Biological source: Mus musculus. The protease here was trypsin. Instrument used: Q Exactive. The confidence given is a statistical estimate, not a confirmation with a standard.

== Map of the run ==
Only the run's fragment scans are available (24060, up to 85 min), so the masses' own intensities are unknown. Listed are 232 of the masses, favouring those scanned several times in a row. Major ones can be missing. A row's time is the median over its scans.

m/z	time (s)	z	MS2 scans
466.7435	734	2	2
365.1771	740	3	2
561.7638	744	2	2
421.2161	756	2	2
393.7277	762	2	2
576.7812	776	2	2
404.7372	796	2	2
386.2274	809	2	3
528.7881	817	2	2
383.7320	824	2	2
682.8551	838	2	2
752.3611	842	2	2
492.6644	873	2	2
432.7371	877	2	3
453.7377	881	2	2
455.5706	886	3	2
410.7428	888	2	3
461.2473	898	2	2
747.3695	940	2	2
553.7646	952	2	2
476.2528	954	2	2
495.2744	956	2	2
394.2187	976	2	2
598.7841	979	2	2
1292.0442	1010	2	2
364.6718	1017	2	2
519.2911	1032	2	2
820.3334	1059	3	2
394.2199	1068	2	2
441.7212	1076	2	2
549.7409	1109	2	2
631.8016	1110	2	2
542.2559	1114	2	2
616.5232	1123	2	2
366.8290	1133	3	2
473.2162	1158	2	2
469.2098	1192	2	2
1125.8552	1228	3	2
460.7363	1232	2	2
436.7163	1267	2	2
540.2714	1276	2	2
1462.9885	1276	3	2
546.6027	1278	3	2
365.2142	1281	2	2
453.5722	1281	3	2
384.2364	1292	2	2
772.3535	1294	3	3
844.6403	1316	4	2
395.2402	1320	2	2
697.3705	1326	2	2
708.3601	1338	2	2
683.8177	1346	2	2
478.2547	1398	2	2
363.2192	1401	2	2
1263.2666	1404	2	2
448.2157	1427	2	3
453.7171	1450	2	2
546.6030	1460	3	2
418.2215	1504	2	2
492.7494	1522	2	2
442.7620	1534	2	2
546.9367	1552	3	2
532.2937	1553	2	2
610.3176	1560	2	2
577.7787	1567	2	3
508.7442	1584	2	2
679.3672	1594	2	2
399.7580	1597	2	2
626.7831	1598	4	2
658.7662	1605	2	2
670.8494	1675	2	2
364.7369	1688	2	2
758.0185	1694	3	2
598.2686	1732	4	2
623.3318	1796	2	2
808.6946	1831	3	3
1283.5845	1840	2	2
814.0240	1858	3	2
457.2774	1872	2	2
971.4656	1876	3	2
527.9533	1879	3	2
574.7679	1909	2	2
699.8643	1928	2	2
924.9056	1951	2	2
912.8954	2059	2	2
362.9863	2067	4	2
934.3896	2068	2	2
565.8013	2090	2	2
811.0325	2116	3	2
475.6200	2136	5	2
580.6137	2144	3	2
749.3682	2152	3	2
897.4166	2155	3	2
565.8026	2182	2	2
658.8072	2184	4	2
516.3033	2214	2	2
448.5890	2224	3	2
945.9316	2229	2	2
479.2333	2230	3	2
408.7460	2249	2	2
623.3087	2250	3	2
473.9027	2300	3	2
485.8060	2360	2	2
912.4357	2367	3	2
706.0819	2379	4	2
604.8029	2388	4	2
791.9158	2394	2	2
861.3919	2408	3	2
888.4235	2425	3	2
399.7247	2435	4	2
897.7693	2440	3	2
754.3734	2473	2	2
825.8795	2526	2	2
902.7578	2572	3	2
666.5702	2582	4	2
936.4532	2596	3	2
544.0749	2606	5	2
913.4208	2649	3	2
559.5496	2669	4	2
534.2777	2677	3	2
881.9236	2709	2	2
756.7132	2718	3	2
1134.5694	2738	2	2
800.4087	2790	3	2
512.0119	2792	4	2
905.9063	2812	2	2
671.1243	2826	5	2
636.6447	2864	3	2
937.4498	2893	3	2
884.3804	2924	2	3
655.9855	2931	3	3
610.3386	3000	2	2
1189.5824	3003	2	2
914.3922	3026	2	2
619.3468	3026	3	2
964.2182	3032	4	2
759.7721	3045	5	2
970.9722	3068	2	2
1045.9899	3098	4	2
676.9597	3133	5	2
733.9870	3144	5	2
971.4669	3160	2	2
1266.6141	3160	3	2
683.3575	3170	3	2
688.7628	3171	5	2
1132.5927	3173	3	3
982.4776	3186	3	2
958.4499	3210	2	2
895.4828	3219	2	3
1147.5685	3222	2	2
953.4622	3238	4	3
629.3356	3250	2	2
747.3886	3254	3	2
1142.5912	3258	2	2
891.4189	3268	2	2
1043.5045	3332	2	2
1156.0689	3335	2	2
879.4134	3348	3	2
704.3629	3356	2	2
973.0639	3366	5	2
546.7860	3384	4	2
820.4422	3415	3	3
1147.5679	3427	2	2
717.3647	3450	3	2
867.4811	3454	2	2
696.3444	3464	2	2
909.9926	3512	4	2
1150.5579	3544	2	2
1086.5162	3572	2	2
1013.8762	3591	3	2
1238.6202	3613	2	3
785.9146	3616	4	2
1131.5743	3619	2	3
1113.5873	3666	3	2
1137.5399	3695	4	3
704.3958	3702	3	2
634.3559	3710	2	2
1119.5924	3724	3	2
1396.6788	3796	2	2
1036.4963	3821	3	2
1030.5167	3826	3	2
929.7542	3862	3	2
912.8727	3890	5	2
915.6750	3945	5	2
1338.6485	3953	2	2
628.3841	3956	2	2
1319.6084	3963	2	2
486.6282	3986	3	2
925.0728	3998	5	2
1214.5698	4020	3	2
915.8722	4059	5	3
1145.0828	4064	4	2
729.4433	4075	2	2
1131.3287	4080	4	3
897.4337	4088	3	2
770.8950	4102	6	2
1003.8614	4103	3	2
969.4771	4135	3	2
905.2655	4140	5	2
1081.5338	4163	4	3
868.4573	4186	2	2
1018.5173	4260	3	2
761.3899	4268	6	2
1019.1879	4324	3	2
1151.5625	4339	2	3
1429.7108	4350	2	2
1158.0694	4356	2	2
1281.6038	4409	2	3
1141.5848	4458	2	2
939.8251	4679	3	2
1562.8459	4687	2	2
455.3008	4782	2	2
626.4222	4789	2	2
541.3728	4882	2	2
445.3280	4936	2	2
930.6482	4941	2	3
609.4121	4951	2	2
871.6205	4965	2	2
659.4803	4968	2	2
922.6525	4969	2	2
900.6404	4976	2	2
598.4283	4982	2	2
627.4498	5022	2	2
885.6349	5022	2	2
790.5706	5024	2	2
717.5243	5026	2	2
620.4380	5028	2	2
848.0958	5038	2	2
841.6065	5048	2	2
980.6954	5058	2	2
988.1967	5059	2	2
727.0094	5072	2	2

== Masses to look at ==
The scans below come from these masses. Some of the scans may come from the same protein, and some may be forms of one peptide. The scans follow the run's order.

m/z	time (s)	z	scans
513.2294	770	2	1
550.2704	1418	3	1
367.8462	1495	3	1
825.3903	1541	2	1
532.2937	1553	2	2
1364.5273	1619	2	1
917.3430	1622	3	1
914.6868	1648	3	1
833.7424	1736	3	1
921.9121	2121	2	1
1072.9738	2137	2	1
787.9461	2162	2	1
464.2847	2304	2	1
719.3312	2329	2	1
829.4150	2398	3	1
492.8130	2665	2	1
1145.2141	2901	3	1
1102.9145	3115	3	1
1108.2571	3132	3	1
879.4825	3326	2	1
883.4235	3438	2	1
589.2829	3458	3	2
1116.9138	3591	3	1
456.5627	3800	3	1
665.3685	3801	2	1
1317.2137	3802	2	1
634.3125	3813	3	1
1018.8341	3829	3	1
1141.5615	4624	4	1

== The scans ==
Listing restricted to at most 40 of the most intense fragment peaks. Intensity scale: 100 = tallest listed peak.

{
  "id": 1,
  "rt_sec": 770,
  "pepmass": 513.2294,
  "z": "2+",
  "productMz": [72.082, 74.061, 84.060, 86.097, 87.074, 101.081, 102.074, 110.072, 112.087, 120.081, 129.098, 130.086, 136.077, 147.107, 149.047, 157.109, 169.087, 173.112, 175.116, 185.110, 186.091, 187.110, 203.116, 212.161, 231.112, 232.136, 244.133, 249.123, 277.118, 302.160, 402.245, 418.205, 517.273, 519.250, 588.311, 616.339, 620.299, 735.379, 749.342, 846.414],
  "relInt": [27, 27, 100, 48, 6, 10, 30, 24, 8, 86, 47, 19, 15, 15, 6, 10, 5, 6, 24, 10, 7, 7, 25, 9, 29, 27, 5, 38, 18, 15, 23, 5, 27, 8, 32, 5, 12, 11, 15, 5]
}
Interpreted peaks: -
Call: no confident match

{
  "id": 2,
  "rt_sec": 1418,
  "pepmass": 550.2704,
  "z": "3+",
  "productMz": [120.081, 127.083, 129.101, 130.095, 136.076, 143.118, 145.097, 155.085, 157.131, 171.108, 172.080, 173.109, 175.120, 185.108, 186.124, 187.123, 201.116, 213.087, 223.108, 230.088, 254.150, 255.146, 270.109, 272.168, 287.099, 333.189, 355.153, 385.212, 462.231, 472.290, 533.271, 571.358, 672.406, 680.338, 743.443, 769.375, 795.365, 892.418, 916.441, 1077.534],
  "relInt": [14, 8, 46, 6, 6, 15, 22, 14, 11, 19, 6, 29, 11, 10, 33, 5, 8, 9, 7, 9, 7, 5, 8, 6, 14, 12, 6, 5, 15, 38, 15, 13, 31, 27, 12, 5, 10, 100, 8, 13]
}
Interpreted peaks: {"y1 +R": 175.120, "y3 +AS": 333.189, "y4 +E": 462.231, "y5 +A": 533.271, "y6 +F": 680.338, "y7 +D": 795.365, "y8 +P": 892.418, "y10 +GK": 1077.534, "y4-NH3++": 223.108, "b3-H2O": 270.109, "a2": 145.097, "internal DNG": 287.099, "F immonium": 120.081}
Call: ATDNGLGKPDFAEASR [very high]
From: Potassium voltage-gated channel subfamily A member 6 (Kcna6, Q61923)

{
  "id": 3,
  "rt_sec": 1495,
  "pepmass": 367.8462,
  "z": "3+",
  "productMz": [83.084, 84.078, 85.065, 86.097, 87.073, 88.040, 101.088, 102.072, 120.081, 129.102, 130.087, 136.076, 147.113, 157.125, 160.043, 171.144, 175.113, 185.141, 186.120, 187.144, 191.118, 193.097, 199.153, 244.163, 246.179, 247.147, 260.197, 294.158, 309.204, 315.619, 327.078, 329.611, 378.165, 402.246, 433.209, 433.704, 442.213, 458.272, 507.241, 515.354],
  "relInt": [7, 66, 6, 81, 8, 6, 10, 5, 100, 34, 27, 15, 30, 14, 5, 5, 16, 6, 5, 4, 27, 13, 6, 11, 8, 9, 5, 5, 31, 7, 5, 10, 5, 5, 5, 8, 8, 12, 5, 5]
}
Interpreted peaks: {"y1 +K": 147.113, "y2 +V": 246.179, "y9++": 442.213, "y1-H2O": 129.102, "y1-NH3": 130.087, "y9-H2O++": 433.209, "y9-NH3++": 433.704, "y10-NH3++": 507.241, "a2": 191.118, "F immonium": 120.081}
Call: AFGGGTEVVVK + a calcium ion in place of two protons (+37.947 Da) (site open) [low]

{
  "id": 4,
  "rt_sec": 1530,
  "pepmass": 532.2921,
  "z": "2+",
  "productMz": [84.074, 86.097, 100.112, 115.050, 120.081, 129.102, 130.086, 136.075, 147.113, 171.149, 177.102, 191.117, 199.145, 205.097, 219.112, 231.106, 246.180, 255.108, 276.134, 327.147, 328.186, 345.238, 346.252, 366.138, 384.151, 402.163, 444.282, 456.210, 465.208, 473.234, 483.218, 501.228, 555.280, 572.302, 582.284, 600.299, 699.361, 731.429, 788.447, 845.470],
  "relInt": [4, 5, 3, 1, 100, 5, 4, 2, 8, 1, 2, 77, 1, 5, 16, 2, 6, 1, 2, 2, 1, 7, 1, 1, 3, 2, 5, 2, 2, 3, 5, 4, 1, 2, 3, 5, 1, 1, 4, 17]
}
Interpreted peaks: {"y1 +K": 147.113, "y2 +V": 246.180, "y7": 731.429, "y8 +G": 788.447, "y9 +G": 845.470, "b2 +AF": 219.112, "b3 +G": 276.134, "y1-H2O": 129.102, "y1-NH3": 130.086, "a2": 191.117, "internal GG": 115.050, "internal VV-CO": 171.149, "internal FG-CO": 177.102, "internal VV": 199.145, "internal FG": 205.097, "internal EVV": 328.186, "F immonium": 120.081}
Call: AFGGGTEVVVK [very high]

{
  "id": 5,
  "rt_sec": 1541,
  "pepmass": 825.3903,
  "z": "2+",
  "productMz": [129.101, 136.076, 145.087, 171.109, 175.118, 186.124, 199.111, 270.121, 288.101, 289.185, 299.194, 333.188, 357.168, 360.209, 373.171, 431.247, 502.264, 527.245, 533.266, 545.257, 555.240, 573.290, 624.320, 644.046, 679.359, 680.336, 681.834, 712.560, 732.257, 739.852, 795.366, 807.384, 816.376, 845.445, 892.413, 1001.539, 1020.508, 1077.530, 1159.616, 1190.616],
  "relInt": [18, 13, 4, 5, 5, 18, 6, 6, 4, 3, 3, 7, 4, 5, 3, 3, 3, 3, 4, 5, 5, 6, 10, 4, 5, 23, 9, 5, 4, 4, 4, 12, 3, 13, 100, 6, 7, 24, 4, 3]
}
Against scan 2, the neutral mass is about 0.98 Da heavier. Recurring here: scan 2's y1, y3, y5, y6, y7, y8 and y10.
Interpreted peaks: {"y1 +R": 175.118, "y3 +AS": 333.188, "y5 +AE": 533.266, "y6 +F": 680.336, "y7 +D": 795.366, "y8 +P": 892.413, "y9 +K": 1020.508, "y10 +G": 1077.530, "y11 +L": 1190.616, "y12++ +G": 624.320, "y13++ +N[Deamidated]": 681.834, "b6-H2O": 555.240, "internal GK": 186.124}
Call: ATDN[Deamidated]GLGKPDFAEASR [very high]
From: Potassium voltage-gated channel subfamily A member 6 (Kcna6, Q61923)

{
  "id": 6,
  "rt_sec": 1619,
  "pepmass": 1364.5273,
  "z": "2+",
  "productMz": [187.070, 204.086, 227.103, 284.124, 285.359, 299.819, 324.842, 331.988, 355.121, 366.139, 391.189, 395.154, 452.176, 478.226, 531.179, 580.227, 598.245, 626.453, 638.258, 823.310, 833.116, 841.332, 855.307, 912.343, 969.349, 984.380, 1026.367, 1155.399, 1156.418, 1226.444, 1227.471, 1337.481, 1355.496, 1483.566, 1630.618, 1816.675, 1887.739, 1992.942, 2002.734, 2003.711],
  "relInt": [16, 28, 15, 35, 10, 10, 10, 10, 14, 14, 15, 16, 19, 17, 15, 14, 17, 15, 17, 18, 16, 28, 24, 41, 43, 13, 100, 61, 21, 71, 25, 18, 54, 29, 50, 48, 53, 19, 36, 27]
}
Interpreted peaks: {"y3 +SER": 391.189, "y4 +S": 478.226, "y5 +C[Carbamidomethyl]": 638.258, "y7 +GC[Carbamidomethyl]": 855.307, "y8 +G": 912.343, "y9 +G": 969.349, "y10 +G": 1026.367, "y11 +E": 1155.399, "y12 +A": 1226.444, "y13 +E": 1355.496, "y14 +Q": 1483.566, "y15 +F": 1630.618, "y17 +GE": 1816.675, "y18 +A": 1887.739, "y19 +D": 2002.734, "b3 +GPE": 284.124, "b6 +GEQ": 598.245, "b8 +QD": 841.332, "y13-H2O": 1337.481, "b5-H2O": 452.176, "b6-H2O": 580.227, "b8-H2O": 823.310, "b12-H2O": 1227.471, "internal EG": 187.070, "internal PE": 227.103}
Call: GPEGEQQDAGEFQEAEGGGGC[Carbamidomethyl]C[Carbamidomethyl]SSER [very high]
From: Potassium voltage-gated channel subfamily A member 6 (Kcna6, Q61923)

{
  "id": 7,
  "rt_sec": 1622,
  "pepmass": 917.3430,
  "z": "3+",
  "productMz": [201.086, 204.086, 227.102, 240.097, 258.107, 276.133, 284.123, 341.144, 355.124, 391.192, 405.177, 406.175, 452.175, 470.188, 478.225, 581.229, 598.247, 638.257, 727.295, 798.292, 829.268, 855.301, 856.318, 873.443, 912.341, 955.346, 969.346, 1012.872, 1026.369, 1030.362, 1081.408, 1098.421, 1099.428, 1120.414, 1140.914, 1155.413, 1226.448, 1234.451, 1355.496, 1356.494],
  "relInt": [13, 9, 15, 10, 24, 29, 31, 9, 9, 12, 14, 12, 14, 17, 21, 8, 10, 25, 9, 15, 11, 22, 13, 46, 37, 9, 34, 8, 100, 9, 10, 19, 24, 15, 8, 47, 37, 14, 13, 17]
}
Against scan 6, the neutral mass is about 21.97 Da heavier. The peaks in common include that scan's y5, y7, y8, y9, y10, y11, y12 and y13.
Interpreted peaks: {"y3 +SER": 391.192, "y4 +S": 478.225, "y5 +C[Carbamidomethyl]": 638.257, "y6 +C[Carbamidomethyl]": 798.292, "y7 +G": 855.301, "y8 +G": 912.341, "y9 +G": 969.346, "y10 +G": 1026.369, "y11 +E": 1155.413, "y12 +A": 1226.448, "y13 +E": 1355.496, "y18++": 955.346, "y19++ +D": 1012.872, "y21++ +QQ": 1140.914, "b3 +GPE": 284.123, "b4 +G": 341.144, "b5 +E": 470.188, "b6 +Q": 598.247, "b11": 1120.414, "b5-H2O": 452.175, "b6-NH3": 581.229, "internal EA": 201.086, "internal PE": 227.102, "internal EQ-H2O": 240.097, "internal EQ": 258.107, "internal FQ": 276.133, "internal FQE": 405.177, "y13 isotope": 1356.494}
Call: GPEGEQQDAGEFQEAEGGGGC[Carbamidomethyl]C[Carbamidomethyl]SSER plus a sodium ion in place of a proton (+21.982 Da), site not determined [high]
From: Potassium voltage-gated channel subfamily A member 6 (Kcna6, Q61923)

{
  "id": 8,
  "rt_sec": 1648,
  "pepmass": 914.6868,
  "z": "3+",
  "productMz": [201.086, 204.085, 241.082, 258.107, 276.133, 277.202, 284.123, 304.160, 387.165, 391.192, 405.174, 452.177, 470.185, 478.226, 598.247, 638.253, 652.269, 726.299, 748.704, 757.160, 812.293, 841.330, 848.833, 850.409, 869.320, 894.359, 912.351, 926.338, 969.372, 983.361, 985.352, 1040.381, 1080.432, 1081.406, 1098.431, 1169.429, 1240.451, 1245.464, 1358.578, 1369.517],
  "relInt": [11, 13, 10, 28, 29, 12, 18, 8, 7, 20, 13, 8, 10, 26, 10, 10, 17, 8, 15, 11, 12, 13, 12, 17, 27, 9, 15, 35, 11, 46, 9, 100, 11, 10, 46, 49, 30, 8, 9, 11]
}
Compared with scan 6, the neutral mass is about 14.00 Da heavier. Shared peaks include that scan's b3, b6, b8, y3 and y4. Moved by the same mass: scan 6's y5 to 652.269, y7 to 869.320, y8 to 926.338, y9 to 983.361, y10 to 1040.381.
Interpreted peaks: {"y2 +ER": 304.160, "y3 +S": 391.192, "y4 +S": 478.226, "y5 +C[Propionamide]": 652.269, "y6 +C[Carbamidomethyl]": 812.293, "y7 +G": 869.320, "y8 +G": 926.338, "y9 +G": 983.361, "y10 +G": 1040.381, "y11 +E": 1169.429, "y12 +A": 1240.451, "y13 +E": 1369.517, "b3 +GPE": 284.123, "b5 +GE": 470.185, "b6 +Q": 598.247, "b7 +Q": 726.299, "b8 +D": 841.330, "b9 +A": 912.351, "b10 +G": 969.372, "b11 +E": 1098.431, "b5-H2O": 452.177, "b9-H2O": 894.359, "b11-H2O": 1080.432, "b11-NH3": 1081.406, "internal EA": 201.086, "internal EQ": 258.107, "internal FQ": 276.133, "internal EFQ-H2O": 387.165, "internal EFQ": 405.174}
Call: GPEGEQQDAGEFQEAEGGGGC[Carbamidomethyl]C[Propionamide]SSER [high]
From: Potassium voltage-gated channel subfamily A member 6 (Kcna6, Q61923)

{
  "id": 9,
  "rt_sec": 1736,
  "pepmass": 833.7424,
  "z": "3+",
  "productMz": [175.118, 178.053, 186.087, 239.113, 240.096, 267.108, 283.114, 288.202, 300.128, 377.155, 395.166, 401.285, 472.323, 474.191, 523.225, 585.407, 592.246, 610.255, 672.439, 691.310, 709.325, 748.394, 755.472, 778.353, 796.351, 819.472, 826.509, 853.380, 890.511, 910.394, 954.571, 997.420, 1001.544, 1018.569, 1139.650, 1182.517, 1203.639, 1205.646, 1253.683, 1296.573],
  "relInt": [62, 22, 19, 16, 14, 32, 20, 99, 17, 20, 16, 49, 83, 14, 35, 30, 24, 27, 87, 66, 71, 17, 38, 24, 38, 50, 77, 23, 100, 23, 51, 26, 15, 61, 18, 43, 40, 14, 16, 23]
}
Interpreted peaks: {"y1 +R": 175.118, "y2 +L": 288.202, "y3 +I": 401.285, "y4 +A": 472.323, "y5 +L": 585.407, "y6 +S": 672.439, "y7 +M[Oxidation]": 819.472, "y8 +A": 890.511, "y9 +Q": 1018.569, "y11 +GQ": 1203.639, "b2 +HE": 267.108, "b3 +Q": 395.166, "b4 +Q": 523.225, "b5 +S": 610.255, "b6 +V": 709.325, "b7 +S": 796.351, "b8 +G": 853.380, "b9 +G": 910.394, "b10 +S": 997.420, "b12 +GQ": 1182.517, "y7-CH4SO": 755.472, "y8-CH4SO": 826.509, "y9-CH4SO": 954.571, "y9-NH3": 1001.544, "y11-CH4SO": 1139.650, "y12-CH4SO": 1253.683, "b3-H2O": 377.155, "b5-H2O": 592.246, "b6-H2O": 691.310, "b7-H2O": 778.353, "a2": 239.113, "internal GQ": 186.087, "internal GQN": 300.128}
Call: HEQQSVSGGSGQNGQQAM[Oxidation]SLAILR [very high]
From: Potassium voltage-gated channel subfamily A member 6 (Kcna6, Q61923)

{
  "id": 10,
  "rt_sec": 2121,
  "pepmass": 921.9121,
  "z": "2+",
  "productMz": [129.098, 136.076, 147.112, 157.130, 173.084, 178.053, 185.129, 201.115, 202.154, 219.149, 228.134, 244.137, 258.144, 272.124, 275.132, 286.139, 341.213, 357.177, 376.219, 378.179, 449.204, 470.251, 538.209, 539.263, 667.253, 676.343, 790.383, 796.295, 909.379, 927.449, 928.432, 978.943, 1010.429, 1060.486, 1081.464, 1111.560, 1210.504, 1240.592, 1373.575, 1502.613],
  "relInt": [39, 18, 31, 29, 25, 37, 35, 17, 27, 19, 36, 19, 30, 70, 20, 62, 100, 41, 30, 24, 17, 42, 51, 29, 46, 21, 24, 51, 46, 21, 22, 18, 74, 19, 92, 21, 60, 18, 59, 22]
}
Interpreted peaks: {"y1 +K": 147.112, "y3 +C[Carbamidomethyl]A": 378.179, "y4 +C[Carbamidomethyl]": 538.209, "y5 +E": 667.253, "y6 +E": 796.295, "y7 +L": 909.379, "y8 +T": 1010.429, "y9 +A": 1081.464, "y10 +E": 1210.504, "y11 +Y": 1373.575, "y12 +E": 1502.613, "b2 +LA": 185.129, "internal AK[Formyl]": 228.134, "internal K[Formyl]E-CO": 258.144, "internal K[Formyl]E": 286.139, "internal AK[Formyl]E": 357.177, "internal K[Formyl]EY": 449.204, "Y immonium": 136.076}
Call: LAK[Formyl]EYEATLEEC[Carbamidomethyl]C[Carbamidomethyl]AK [high]
From: Albumin (ALB, P02769, Bos taurus), a common contaminant

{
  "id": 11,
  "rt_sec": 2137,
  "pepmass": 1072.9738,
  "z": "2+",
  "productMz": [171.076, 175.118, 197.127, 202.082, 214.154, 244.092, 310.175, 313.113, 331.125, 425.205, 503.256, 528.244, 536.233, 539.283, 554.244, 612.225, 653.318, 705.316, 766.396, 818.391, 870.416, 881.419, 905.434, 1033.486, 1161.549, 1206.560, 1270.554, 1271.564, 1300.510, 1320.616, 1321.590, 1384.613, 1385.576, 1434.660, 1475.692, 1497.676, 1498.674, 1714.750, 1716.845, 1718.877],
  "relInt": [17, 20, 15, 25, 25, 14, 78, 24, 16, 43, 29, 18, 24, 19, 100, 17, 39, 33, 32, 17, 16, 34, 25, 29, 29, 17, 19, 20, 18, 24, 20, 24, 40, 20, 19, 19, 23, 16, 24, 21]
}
Interpreted peaks: {"y2 +YK": 310.175, "y3 +D": 425.205, "y4 +E": 554.244, "y5 +V": 653.318, "y6 +L": 766.396, "y7 +D": 881.419, "y10 +NM[Oxidation]Q": 1270.554, "y11 +N[Deamidated]": 1385.576, "y12 +L": 1498.674, "y14 +SE": 1714.750, "y4-H2O": 536.233, "y10-CH4SO": 1206.560, "y11-CH4SO": 1321.590, "b2-H2O": 171.076, "internal NS": 202.082, "internal QD": 244.092, "internal NSE-H2O": 313.113, "internal NSE": 331.125, "y10 isotope": 1271.564}
Call: TSQNSELN[Deamidated]NM[Oxidation]QDLVEDYK [moderate] / TSQNSELNN[Deamidated]M[Oxidation]QDLVEDYK [very low] / TSQNSELNNM[Oxidation]Q[Deamidated]DLVEDYK [very low]
From: Keratin, type II cytoskeletal 2 epidermal (KRT2, P35908, Homo sapiens) (or a close relative), a common contaminant

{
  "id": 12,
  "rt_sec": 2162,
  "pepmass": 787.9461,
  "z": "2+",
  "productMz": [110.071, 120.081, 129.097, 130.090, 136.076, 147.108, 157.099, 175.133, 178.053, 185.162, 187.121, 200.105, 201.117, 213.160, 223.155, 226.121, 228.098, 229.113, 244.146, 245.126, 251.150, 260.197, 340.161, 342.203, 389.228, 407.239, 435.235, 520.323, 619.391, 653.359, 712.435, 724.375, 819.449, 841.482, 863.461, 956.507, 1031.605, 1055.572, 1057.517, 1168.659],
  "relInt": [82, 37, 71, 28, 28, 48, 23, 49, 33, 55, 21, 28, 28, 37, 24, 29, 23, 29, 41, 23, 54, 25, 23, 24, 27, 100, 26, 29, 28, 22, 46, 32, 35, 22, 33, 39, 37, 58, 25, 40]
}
Interpreted peaks: {"y2 +IK": 260.197, "y6": 712.435, "y7 +E": 841.482, "y8 +D": 956.507, "y9 +V": 1055.572, "y10 +L": 1168.659, "y11++ +H": 653.359, "b3 +LK[Formyl]H": 407.239, "b4 +L": 520.323, "b5 +V": 619.391, "b7 +DE": 863.461, "b3-H2O": 389.228, "internal PQN": 340.161, "H immonium": 110.071}
Call: LK[Formyl]HLVDEPQNLIK [moderate] / [Formyl]-LKHLVDEPQNLIK [very low]
From: Albumin (ALB, P02769, Bos taurus), a common contaminant

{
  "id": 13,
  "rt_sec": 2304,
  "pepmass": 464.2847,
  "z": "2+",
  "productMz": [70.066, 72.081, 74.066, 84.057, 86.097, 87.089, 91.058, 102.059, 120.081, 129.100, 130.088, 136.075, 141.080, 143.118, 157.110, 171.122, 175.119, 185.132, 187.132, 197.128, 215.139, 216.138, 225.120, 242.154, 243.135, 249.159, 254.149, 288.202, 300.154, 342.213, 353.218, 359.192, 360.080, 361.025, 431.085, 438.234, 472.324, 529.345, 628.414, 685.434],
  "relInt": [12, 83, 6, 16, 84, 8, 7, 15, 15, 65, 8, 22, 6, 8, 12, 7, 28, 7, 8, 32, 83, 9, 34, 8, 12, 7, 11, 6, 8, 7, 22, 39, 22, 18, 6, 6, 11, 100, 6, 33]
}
Interpreted peaks: {"y1 +R": 175.119, "y2 +L": 288.202, "y4 +LA": 472.324, "y5 +G": 529.345, "y6 +V": 628.414, "y7 +G": 685.434, "b2 +EL": 243.135, "b3 +G": 300.154, "y1-H2O": 157.110, "y3-NH3": 342.213, "b2-H2O": 225.120, "b5-H2O": 438.234, "a2": 215.139, "V immonium": 72.081, "L/I immonium": 86.097}
Call: ELGVGLALR [very high]
From: Fatty acid-binding protein 5 (Fabp5, Q05816)

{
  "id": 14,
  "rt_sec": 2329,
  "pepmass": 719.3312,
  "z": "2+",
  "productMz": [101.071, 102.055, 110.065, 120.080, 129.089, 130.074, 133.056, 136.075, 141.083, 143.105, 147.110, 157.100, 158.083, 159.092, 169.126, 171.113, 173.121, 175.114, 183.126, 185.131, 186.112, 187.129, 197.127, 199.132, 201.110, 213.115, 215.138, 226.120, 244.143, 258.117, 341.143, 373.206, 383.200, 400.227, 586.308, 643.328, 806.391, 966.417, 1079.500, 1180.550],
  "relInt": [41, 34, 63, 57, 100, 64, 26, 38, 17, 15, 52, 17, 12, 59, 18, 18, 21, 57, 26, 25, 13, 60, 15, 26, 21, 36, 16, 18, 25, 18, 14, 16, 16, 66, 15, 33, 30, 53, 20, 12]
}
Interpreted peaks: {"y3 +PQR": 400.227, "y4 +W": 586.308, "y5 +G": 643.328, "y6 +Y": 806.391, "y7 +C[Carbamidomethyl]": 966.417, "y8 +L": 1079.500, "y9 +T": 1180.550, "y3-NH3": 383.200, "b4-H2O": 341.143, "a2": 101.071, "E immonium": 102.055, "Y immonium": 136.075, "W immonium": 159.092}
Call: GAETLC[Carbamidomethyl]YGWPQR [very high]
From: Isoform 2 of PH and SEC7 domain-containing protein 1 (Psd, Q5DTT2-2)

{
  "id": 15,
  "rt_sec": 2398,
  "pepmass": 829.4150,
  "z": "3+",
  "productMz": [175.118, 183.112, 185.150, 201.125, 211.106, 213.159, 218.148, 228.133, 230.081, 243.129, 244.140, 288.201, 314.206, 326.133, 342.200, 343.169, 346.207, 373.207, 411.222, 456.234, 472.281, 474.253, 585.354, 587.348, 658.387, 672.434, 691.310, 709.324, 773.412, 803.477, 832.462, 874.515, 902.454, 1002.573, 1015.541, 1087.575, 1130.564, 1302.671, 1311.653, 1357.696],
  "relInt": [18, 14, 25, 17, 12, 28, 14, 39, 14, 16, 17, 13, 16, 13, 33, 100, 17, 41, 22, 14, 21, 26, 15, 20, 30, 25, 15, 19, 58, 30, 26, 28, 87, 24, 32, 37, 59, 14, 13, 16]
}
Interpreted peaks: {"y1 +R": 175.118, "y2 +L": 288.201, "y6": 672.434, "y7 +M": 803.477, "y8 +A": 874.515, "y9 +Q": 1002.573, "y12 +N[Deamidated]GQ": 1302.671, "b6": 709.324, "b6-H2O": 691.310}
Call: HEQQSVSGGSGQN[Deamidated]GQQAMSLAILR with an M+2 precursor [moderate] / HEQQSVSGGSGQNGQQAMSLAILR with an M+3 precursor [very low]
From: Potassium voltage-gated channel subfamily A member 6 (Kcna6, Q61923)

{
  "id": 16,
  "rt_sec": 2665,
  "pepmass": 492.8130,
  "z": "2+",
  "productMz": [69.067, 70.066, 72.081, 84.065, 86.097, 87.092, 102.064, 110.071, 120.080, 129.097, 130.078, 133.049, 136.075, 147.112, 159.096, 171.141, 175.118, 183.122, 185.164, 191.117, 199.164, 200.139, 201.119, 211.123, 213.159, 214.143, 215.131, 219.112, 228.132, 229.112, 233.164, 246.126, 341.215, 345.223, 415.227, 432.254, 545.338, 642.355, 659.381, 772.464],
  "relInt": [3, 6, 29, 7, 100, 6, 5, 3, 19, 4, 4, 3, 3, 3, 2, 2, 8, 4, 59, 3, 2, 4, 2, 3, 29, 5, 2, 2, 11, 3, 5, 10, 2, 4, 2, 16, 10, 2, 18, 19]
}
Interpreted peaks: {"y1 +R": 175.118, "y3 +GL": 345.223, "y4 +S": 432.254, "y5 +I": 545.338, "y6 +N": 659.381, "y7 +I": 772.464, "b2 +VL": 213.159, "y4-NH3": 415.227, "y6-NH3": 642.355, "a2": 185.164, "internal IN-CO": 200.139, "internal IN": 228.132, "internal LIN": 341.215, "V immonium": 72.081, "L/I immonium": 86.097}
Call: VLINISGLR [low] / LVINISGLR [low]
From: Potassium voltage-gated channel subfamily A member 5 (Kcna5, Q61762), if the peptide is right

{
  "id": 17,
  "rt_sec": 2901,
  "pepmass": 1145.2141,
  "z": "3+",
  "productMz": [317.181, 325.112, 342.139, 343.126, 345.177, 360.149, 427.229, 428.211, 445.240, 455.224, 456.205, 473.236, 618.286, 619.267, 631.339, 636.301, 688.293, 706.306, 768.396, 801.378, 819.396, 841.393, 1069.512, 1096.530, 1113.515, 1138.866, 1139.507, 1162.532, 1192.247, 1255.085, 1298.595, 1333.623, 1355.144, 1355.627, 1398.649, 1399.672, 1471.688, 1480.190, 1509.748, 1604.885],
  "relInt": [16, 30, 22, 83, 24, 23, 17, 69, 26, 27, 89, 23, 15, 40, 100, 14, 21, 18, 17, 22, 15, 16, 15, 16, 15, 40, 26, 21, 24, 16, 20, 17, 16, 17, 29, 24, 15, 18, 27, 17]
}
Interpreted peaks: {"y11": 1298.595, "y12 +G": 1355.627, "b4": 428.211, "b25++": 1333.623, "y15-H2O++": 841.393, "b10-H2O": 1069.512, "precursor-NH3+++": 1139.507}
Call: [Carbamyl]-SLPSVETLGC[Carbamidomethyl]TSVIC[Carbamidomethyl]SDKTGTLTTNQM[Oxidation]SVC[Carbamidomethyl]K [very low]
From: Sarcoplasmic/endoplasmic reticulum calcium ATPase 1 (Atp2a1, Q8R429), if the peptide is right

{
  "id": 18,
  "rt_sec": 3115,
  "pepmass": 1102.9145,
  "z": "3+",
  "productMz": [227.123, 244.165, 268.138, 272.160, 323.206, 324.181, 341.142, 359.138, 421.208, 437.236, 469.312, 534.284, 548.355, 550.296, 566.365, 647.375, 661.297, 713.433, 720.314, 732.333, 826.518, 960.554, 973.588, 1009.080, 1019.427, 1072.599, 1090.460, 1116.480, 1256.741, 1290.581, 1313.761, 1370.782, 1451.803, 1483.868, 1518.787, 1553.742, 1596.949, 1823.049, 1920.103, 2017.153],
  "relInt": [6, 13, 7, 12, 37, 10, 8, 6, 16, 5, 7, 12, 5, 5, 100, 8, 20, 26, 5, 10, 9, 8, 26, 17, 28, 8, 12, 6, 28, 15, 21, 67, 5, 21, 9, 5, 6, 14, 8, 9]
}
Interpreted peaks: {"y2 +PK": 244.165, "y4 +PK": 469.312, "y5 +P": 566.365, "y6 +F": 713.433, "y7 +I": 826.518, "y8 +F": 973.588, "y11 +PSV": 1256.741, "y12 +G": 1313.761, "y13 +G": 1370.782, "y14 +L": 1483.868, "y15 +L": 1596.949, "y17 +PE": 1823.049, "y18 +P": 1920.103, "y18++": 960.554, "y19 +P": 2017.153, "y19++": 1009.080, "b3 +TVA": 272.160, "b12": 1290.581, "internal PPK": 323.206, "internal PTC[Carbamidomethyl]": 359.138, "internal PPPE": 421.208, "internal PPEL": 437.236, "internal PPPELL": 647.375, "internal PSTC[Carbamidomethyl]SK": 661.297}
Call: TVAPSTC[Carbamidomethyl]SKPTC[Carbamidomethyl]PPPELLGGPSVFIFPPKPK [very high]

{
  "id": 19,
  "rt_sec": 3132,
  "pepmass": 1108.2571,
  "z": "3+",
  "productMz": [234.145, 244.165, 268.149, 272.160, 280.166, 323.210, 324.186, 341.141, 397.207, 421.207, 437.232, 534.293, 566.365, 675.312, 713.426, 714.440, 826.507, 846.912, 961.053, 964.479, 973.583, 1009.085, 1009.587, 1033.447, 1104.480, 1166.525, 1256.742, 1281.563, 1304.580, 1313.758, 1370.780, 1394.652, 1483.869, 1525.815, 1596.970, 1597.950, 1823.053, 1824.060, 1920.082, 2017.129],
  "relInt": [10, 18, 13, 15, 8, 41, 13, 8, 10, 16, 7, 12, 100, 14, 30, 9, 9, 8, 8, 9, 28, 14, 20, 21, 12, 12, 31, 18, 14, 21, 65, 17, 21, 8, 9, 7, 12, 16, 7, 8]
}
Interpreted peaks: {"y2 +PK": 244.165, "y5 +PPK": 566.365, "y6 +F": 713.426, "y7 +I": 826.507, "y8 +F": 973.583, "y11 +PSV": 1256.742, "y12 +G": 1313.758, "y13 +G": 1370.780, "y14 +L": 1483.869, "y15 +L": 1596.970, "y17 +PE": 1823.053, "y18 +P": 1920.082, "y19 +P": 2017.129, "y19++": 1009.085, "b3 +TVA": 272.160, "internal PPPE": 421.207, "internal PPPEL": 534.293, "y19++ isotope": 1009.587, "y17 isotope": 1824.060}
Call: TVAPSTC[Carbamidomethyl]SKP[Oxidation]TC[Carbamidomethyl]PPPELLGGPSVFIFPPKPK [very low] / TVAP[Oxidation]STC[Carbamidomethyl]SKPTC[Carbamidomethyl]PPPELLGGPSVFIFPPKPK [very low]

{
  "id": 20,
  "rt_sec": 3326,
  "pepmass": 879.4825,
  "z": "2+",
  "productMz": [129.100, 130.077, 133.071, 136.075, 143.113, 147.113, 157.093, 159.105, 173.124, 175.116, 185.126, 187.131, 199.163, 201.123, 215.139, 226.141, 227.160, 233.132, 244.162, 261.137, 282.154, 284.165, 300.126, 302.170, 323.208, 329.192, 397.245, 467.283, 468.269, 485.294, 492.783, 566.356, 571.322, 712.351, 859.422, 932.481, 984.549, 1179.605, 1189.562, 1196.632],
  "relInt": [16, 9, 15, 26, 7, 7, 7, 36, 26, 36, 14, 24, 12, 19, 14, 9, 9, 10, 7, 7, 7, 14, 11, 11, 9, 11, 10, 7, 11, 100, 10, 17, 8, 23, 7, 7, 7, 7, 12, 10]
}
Interpreted peaks: {"y1 +R": 175.116, "y4 +PGR": 485.294, "y9": 984.549, "y9++": 492.783, "y11 +PD": 1196.632, "b2 +TL": 215.139, "b3 +S": 302.170, "y4-H2O": 467.283, "y4-NH3": 468.269, "y11-NH3": 1179.605, "b3-H2O": 284.165, "b4-H2O": 397.245}
Call: TLSLFPDTLLGDPGRR [high]
From: Potassium voltage-gated channel subfamily A member 6 (Kcna6, Q61923)

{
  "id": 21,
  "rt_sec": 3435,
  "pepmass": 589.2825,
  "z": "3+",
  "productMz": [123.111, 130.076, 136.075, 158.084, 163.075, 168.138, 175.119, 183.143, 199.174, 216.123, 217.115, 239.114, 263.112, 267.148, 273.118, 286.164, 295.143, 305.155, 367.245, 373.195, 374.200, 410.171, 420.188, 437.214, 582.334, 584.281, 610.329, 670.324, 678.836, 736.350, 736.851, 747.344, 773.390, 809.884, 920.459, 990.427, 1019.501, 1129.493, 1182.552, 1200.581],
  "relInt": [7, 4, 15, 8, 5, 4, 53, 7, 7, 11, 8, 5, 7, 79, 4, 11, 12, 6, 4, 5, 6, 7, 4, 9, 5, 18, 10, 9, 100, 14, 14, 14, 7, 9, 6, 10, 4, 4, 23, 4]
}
Interpreted peaks: {"y1 +R": 175.119, "y3 +FD": 437.214, "y4 +F": 584.281, "y5 +Y": 747.344, "y7 +NE": 990.427, "y10++ +PLR": 678.836, "y11++ +D": 736.350, "y12++ +F": 809.884, "b2 +FF": 295.143, "b3 +D": 410.171, "b8": 1019.501, "b9 +Y": 1182.552, "y2-NH3": 273.118, "y3-NH3": 420.188, "y10-NH3++": 670.324, "a2": 267.148, "internal PLR": 367.245, "internal PLRNE": 610.329, "internal PLRNEY": 773.390, "Y immonium": 136.075, "y11++ isotope": 736.851}
Call: FFDPLRNEYFFDR [very high]
From: Potassium voltage-gated channel subfamily A member 6 (Kcna6, Q61923)

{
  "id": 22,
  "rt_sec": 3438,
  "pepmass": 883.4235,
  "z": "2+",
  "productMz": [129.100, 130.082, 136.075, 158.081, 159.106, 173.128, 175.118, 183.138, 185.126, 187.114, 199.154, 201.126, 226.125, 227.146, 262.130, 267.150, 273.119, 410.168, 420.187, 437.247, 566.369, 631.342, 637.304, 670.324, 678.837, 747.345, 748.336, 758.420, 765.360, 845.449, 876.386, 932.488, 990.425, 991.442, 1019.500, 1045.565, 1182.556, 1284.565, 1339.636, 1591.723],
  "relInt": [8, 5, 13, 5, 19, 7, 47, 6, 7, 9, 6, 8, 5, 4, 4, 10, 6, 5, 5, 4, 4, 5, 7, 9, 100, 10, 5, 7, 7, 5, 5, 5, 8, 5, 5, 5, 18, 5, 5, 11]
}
The same neutral mass as scan 21, at another charge and at about the same time. Shared peaks include that scan's b3, b8, b9, y1, y5, y7 and y10++.
Interpreted peaks: {"y1 +R": 175.118, "y5": 747.345, "y6 +E": 876.386, "y7 +N": 990.425, "y10++ +PLR": 678.837, "b3 +FFD": 410.168, "b8": 1019.500, "b9 +Y": 1182.556, "b12 +FFD": 1591.723, "y2-NH3": 273.119, "y3-NH3": 420.187, "y10-NH3": 1339.636, "y10-NH3++": 670.324, "a2": 267.150, "Y immonium": 136.075}
Call: FFDPLRNEYFFDR [very high]
From: Potassium voltage-gated channel subfamily A member 6 (Kcna6, Q61923)

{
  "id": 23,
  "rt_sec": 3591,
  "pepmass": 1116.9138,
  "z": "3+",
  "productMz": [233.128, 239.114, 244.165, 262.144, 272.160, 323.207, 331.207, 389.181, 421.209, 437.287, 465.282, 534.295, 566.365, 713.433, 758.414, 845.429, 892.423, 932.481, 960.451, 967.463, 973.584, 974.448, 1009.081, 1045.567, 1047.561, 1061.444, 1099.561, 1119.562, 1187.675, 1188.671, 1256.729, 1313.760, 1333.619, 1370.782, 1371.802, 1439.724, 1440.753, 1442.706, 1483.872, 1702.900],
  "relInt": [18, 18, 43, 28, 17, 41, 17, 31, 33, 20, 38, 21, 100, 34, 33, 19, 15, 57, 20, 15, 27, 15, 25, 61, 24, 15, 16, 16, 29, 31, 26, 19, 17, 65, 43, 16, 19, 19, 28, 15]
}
Interpreted peaks: -
Call: none found

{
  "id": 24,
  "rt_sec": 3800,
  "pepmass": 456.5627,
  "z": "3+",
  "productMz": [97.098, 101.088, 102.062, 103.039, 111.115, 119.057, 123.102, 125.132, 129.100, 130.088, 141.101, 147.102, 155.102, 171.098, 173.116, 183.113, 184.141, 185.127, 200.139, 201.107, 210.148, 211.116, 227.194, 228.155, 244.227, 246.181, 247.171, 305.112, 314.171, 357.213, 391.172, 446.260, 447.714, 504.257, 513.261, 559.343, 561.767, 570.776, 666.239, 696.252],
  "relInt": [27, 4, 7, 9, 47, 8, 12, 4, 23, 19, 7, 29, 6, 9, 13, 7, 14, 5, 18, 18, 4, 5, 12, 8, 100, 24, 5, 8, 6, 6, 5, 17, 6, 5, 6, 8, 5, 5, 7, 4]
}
Interpreted peaks: {"y2 +VK": 246.181, "y4 +AE": 446.260, "y5 +I": 559.343, "y9++": 513.261, "y10++ +D": 570.776, "b6": 696.252, "y1-NH3": 130.088, "y3-H2O": 357.213, "y8-H2O++": 447.714, "y9-H2O++": 504.257, "y10-H2O++": 561.767, "a2": 200.139, "internal IAE": 314.171}
Call: NLDLDSIIAEVK with a potassium ion in place of a proton (+37.956 Da); the site is not settled [high]
From: Keratin, type II cytoskeletal 2 epidermal (KRT2, P35908, Homo sapiens) (or a close relative), a common contaminant

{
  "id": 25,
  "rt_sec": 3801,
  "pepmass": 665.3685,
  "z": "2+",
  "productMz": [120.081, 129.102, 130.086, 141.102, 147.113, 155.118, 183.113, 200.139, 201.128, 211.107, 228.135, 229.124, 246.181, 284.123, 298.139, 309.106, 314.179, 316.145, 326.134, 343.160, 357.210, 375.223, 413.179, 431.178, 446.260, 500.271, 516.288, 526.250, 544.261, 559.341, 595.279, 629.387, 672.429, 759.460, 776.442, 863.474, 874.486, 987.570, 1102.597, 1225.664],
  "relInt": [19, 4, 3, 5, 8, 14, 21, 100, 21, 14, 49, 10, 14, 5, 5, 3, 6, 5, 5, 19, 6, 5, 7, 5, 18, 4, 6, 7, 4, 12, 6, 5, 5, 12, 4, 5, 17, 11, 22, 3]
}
Against scan 24, the neutral mass is about 37.94 Da lighter. The peaks in common include scan 24's y2, y4 and y5.
Interpreted peaks: {"y1 +K": 147.113, "y2 +V": 246.181, "y3 +E": 375.223, "y4 +A": 446.260, "y5 +I": 559.341, "y6 +I": 672.429, "y7 +S": 759.460, "y8 +D": 874.486, "y9 +L": 987.570, "y10 +D": 1102.597, "b2 +NL": 228.135, "b3 +D": 343.160, "y1-H2O": 129.102, "y1-NH3": 130.086, "y3-H2O": 357.210, "b2-NH3": 211.107, "b3-NH3": 326.134, "a2": 200.139, "internal DLDS": 431.178}
Call: NLDLDSIIAEVK [very high]
From: Keratin, type II cytoskeletal 2 epidermal (KRT2, P35908, Homo sapiens) (or a close relative), a common contaminant
Apparently also in the isolation window: THNLEPYFESFINNLR, 3+, precursor 665.33. Ions: y4 516.288, b5 595.279, y6 776.442, y7 863.474

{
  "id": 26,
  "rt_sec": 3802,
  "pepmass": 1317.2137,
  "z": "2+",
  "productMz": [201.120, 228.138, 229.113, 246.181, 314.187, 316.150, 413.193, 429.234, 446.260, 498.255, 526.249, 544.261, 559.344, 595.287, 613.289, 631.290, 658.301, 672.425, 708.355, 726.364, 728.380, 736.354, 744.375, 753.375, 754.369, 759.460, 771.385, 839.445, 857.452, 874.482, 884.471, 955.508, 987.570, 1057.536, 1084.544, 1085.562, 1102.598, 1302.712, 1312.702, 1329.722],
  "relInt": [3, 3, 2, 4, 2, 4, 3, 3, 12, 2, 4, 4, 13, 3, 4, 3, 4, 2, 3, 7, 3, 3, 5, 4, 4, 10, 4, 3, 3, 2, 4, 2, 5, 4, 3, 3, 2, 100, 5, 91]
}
Interpreted peaks: {"b6": 658.301, "b7 +I": 771.385, "b8 +I": 884.471, "b9 +A": 955.508, "b10 +E": 1084.544, "b7-H2O": 753.375}
Call: NLDLDSIIAEVKAQYEEIAQRSK [high]
From: Keratin, type II cytoskeletal 2 epidermal (KRT2, P35908, Homo sapiens) (or a close relative), a common contaminant

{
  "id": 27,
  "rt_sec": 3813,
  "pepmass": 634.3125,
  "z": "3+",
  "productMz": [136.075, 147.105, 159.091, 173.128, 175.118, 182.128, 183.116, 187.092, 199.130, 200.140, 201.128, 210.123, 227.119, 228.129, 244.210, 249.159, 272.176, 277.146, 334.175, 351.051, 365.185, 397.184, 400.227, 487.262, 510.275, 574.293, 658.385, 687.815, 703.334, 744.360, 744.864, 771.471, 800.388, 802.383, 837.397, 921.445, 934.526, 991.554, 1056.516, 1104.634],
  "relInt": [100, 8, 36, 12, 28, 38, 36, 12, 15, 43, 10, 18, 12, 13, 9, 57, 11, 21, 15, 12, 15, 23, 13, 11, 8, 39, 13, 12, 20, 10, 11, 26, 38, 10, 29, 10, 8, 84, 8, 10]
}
Interpreted peaks: {"y1 +R": 175.118, "y4 +GPA": 400.227, "y5 +S": 487.262, "y6 +S": 574.293, "y7 +E": 703.334, "y8 +P": 800.388, "y12++": 687.815, "y13++ +L": 744.360, "y14++ +W": 837.397, "b2-H2O": 210.123, "b3-NH3": 397.184, "b4-NH3": 510.275, "b7-NH3": 921.445, "a2": 200.140, "Y immonium": 136.075, "W immonium": 159.091, "y13++ isotope": 744.864}
Call: QVWLLFEYPESSGPAR + a sodium ion in place of a proton (+21.982 Da) (site open) [high]
From: Potassium voltage-gated channel subfamily A member 6 (Kcna6, Q61923) (or a close relative)

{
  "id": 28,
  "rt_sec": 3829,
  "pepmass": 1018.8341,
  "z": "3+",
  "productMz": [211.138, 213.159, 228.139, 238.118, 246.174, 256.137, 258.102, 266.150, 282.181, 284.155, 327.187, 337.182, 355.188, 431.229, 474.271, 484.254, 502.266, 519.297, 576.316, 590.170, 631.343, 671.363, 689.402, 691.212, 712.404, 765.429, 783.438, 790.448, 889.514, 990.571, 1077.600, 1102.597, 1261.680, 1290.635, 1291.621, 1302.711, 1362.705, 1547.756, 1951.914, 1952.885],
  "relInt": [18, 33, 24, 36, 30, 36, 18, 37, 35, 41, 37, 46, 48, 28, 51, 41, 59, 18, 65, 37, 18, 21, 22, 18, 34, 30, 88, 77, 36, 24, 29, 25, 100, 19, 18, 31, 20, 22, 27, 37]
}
Interpreted peaks: {"y4": 519.297, "y5 +G": 576.316, "y6 +L": 689.402, "y7 +T": 790.448, "y8 +V": 889.514, "y9 +T": 990.571, "y10 +S": 1077.600, "y25++": 1290.635, "y4-NH3": 502.266, "internal PLA": 282.181}
Call: AQTTAPSVYPLAPGC[Carbamidomethyl]GDTTSSTVTLGC[Carbamidomethyl]LVK with an M+2 precursor [moderate] / AQ[Deamidated]TTAPSVYPLAPGC[Carbamidomethyl]GDTTSSTVTLGC[Carbamidomethyl]LVK with an M+1 precursor [very low]

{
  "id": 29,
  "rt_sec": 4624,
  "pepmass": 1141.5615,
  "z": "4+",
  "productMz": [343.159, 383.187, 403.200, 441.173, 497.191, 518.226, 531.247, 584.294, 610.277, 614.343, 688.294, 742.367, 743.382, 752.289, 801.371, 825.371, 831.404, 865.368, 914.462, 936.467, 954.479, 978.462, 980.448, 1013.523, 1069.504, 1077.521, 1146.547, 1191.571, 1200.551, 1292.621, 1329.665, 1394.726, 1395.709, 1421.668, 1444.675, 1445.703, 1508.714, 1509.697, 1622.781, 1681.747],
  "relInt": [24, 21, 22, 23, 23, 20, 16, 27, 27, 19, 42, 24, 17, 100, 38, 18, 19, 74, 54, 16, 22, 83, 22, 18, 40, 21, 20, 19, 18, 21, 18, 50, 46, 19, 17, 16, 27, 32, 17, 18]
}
Interpreted peaks: {"y3 +NNR": 403.200, "y4 +D": 518.226, "y6 +SM[Oxidation]": 752.289, "y7 +L": 865.368, "y8 +I": 978.462, "y9 +V": 1077.521, "y10 +N": 1191.571, "y11 +T": 1292.621, "y17++": 980.448, "y6-CH4SO": 688.294, "y7-CH4SO": 801.371, "y8-CH4SO": 914.462, "y9-CH4SO": 1013.523}
Call: VDTLYGEINFLKYLFDTELSQIQTHVSDTNVILSM[Oxidation]DNNR with an M+1 precursor [very low] / VDTLYGEIN[Deamidated]FLKYLFDTELSQIQTHVSDTNVILSM[Oxidation]DNNR [very low] / VDTLYGEINFLKYLFDTELSQ[Deamidated]IQTHVSDTNVILSM[Oxidation]DNNR [very low]
From: Keratin, type II cytoskeletal 1b (Krt77, Q6IFZ6) (or a close relative), a common contaminant, if the peptide is right

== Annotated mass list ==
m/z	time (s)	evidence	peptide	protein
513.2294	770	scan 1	unknown	-
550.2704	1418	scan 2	ATDNGLGKPDFAEASR	Kcna6
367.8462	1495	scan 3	AFGGGTEVVVK, carrying a calcium ion in place of two protons (+37.947 Da) at an undetermined site (only a guess)	-
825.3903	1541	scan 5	ATDN[Deamidated]GLGKPDFAEASR	Kcna6
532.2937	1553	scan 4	AFGGGTEVVVK	-
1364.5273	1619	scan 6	GPEGEQQDAGEFQEAEGGGGC[Carbamidomethyl]C[Carbamidomethyl]SSER	Kcna6
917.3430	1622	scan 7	GPEGEQQDAGEFQEAEGGGGC[Carbamidomethyl]C[Carbamidomethyl]SSER with a sodium ion in place of a proton (+21.982 Da); the site is not settled	Kcna6
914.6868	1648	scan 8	GPEGEQQDAGEFQEAEGGGGC[Carbamidomethyl]C[Propionamide]SSER	Kcna6
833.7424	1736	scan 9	HEQQSVSGGSGQNGQQAM[Oxidation]SLAILR	Kcna6
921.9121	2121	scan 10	LAK[Formyl]EYEATLEEC[Carbamidomethyl]C[Carbamidomethyl]AK	ALB of Bos taurus, a contaminant
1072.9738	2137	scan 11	TSQNSELN[Deamidated]NM[Oxidation]QDLVEDYK (site uncertain)	KRT2 of Homo sapiens (or a close relative), a contaminant
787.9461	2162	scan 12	LK[Formyl]HLVDEPQNLIK (site uncertain)	ALB of Bos taurus, a contaminant
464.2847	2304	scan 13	ELGVGLALR	Fabp5
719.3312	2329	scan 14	GAETLC[Carbamidomethyl]YGWPQR	Psd
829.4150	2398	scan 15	HEQQSVSGGSGQN[Deamidated]GQQAMSLAILR with an M+2 precursor (uncertain)	Kcna6
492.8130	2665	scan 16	VLINISGLR (only a guess)	Kcna5, if the peptide is right
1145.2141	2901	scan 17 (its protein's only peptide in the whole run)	[Carbamyl]-SLPSVETLGC[Carbamidomethyl]TSVIC[Carbamidomethyl]SDKTGTLTTNQM[Oxidation]SVC[Carbamidomethyl]K (only a guess)	Atp2a1, if the peptide is right (rests on one peptide)
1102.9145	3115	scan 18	TVAPSTC[Carbamidomethyl]SKPTC[Carbamidomethyl]PPPELLGGPSVFIFPPKPK	-
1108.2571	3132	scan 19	TVAPSTC[Carbamidomethyl]SKP[Oxidation]TC[Carbamidomethyl]PPPELLGGPSVFIFPPKPK (only a guess)	-
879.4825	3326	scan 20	TLSLFPDTLLGDPGRR	Kcna6
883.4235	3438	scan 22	FFDPLRNEYFFDR	Kcna6
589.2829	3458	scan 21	FFDPLRNEYFFDR	Kcna6
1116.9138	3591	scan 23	unknown	-
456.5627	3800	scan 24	NLDLDSIIAEVK plus a potassium ion in place of a proton (+37.956 Da), site not determined	KRT2 of Homo sapiens (or a close relative), a contaminant
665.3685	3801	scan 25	NLDLDSIIAEVK	KRT2 of Homo sapiens (or a close relative), a contaminant
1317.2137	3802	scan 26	NLDLDSIIAEVKAQYEEIAQRSK	KRT2 of Homo sapiens (or a close relative), a contaminant
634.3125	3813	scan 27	QVWLLFEYPESSGPAR with a sodium ion in place of a proton (+21.982 Da) (unlocalised)	Kcna6 (or a close relative)
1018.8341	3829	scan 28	AQTTAPSVYPLAPGC[Carbamidomethyl]GDTTSSTVTLGC[Carbamidomethyl]LVK with an M+2 precursor (uncertain)	-
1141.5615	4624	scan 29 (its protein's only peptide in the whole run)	VDTLYGEINFLKYLFDTELSQIQTHVSDTNVILSM[Oxidation]DNNR with an M+1 precursor (only a guess)	Krt77 (or a close relative), a contaminant, if the peptide is right (rests on one peptide)

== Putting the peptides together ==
- Scans 2, 5, 6, 7, 8, 9, 15, 20, 21, 22 and 27: 6 peptides of Potassium voltage-gated channel subfamily A member 6 (Kcna6, Q61923). These scans cover residues 17-42, 58-73, 76-88, 159-174, 319-342 and 491-506 of its 529 residues. 1 of the peptides could also come from a close relative.
- Scans 10 and 12: 2 peptides of Albumin (ALB, P02769, Bos taurus), a common contaminant. These scans cover residues 372-386 and 400-412 of its 607 residues.
- Scans 11, 24, 25 and 26: 3 peptides of Keratin, type II cytoskeletal 2 epidermal (KRT2, P35908, Homo sapiens), a common contaminant. These scans cover residues 248-265 and 342-364 of its 639 residues.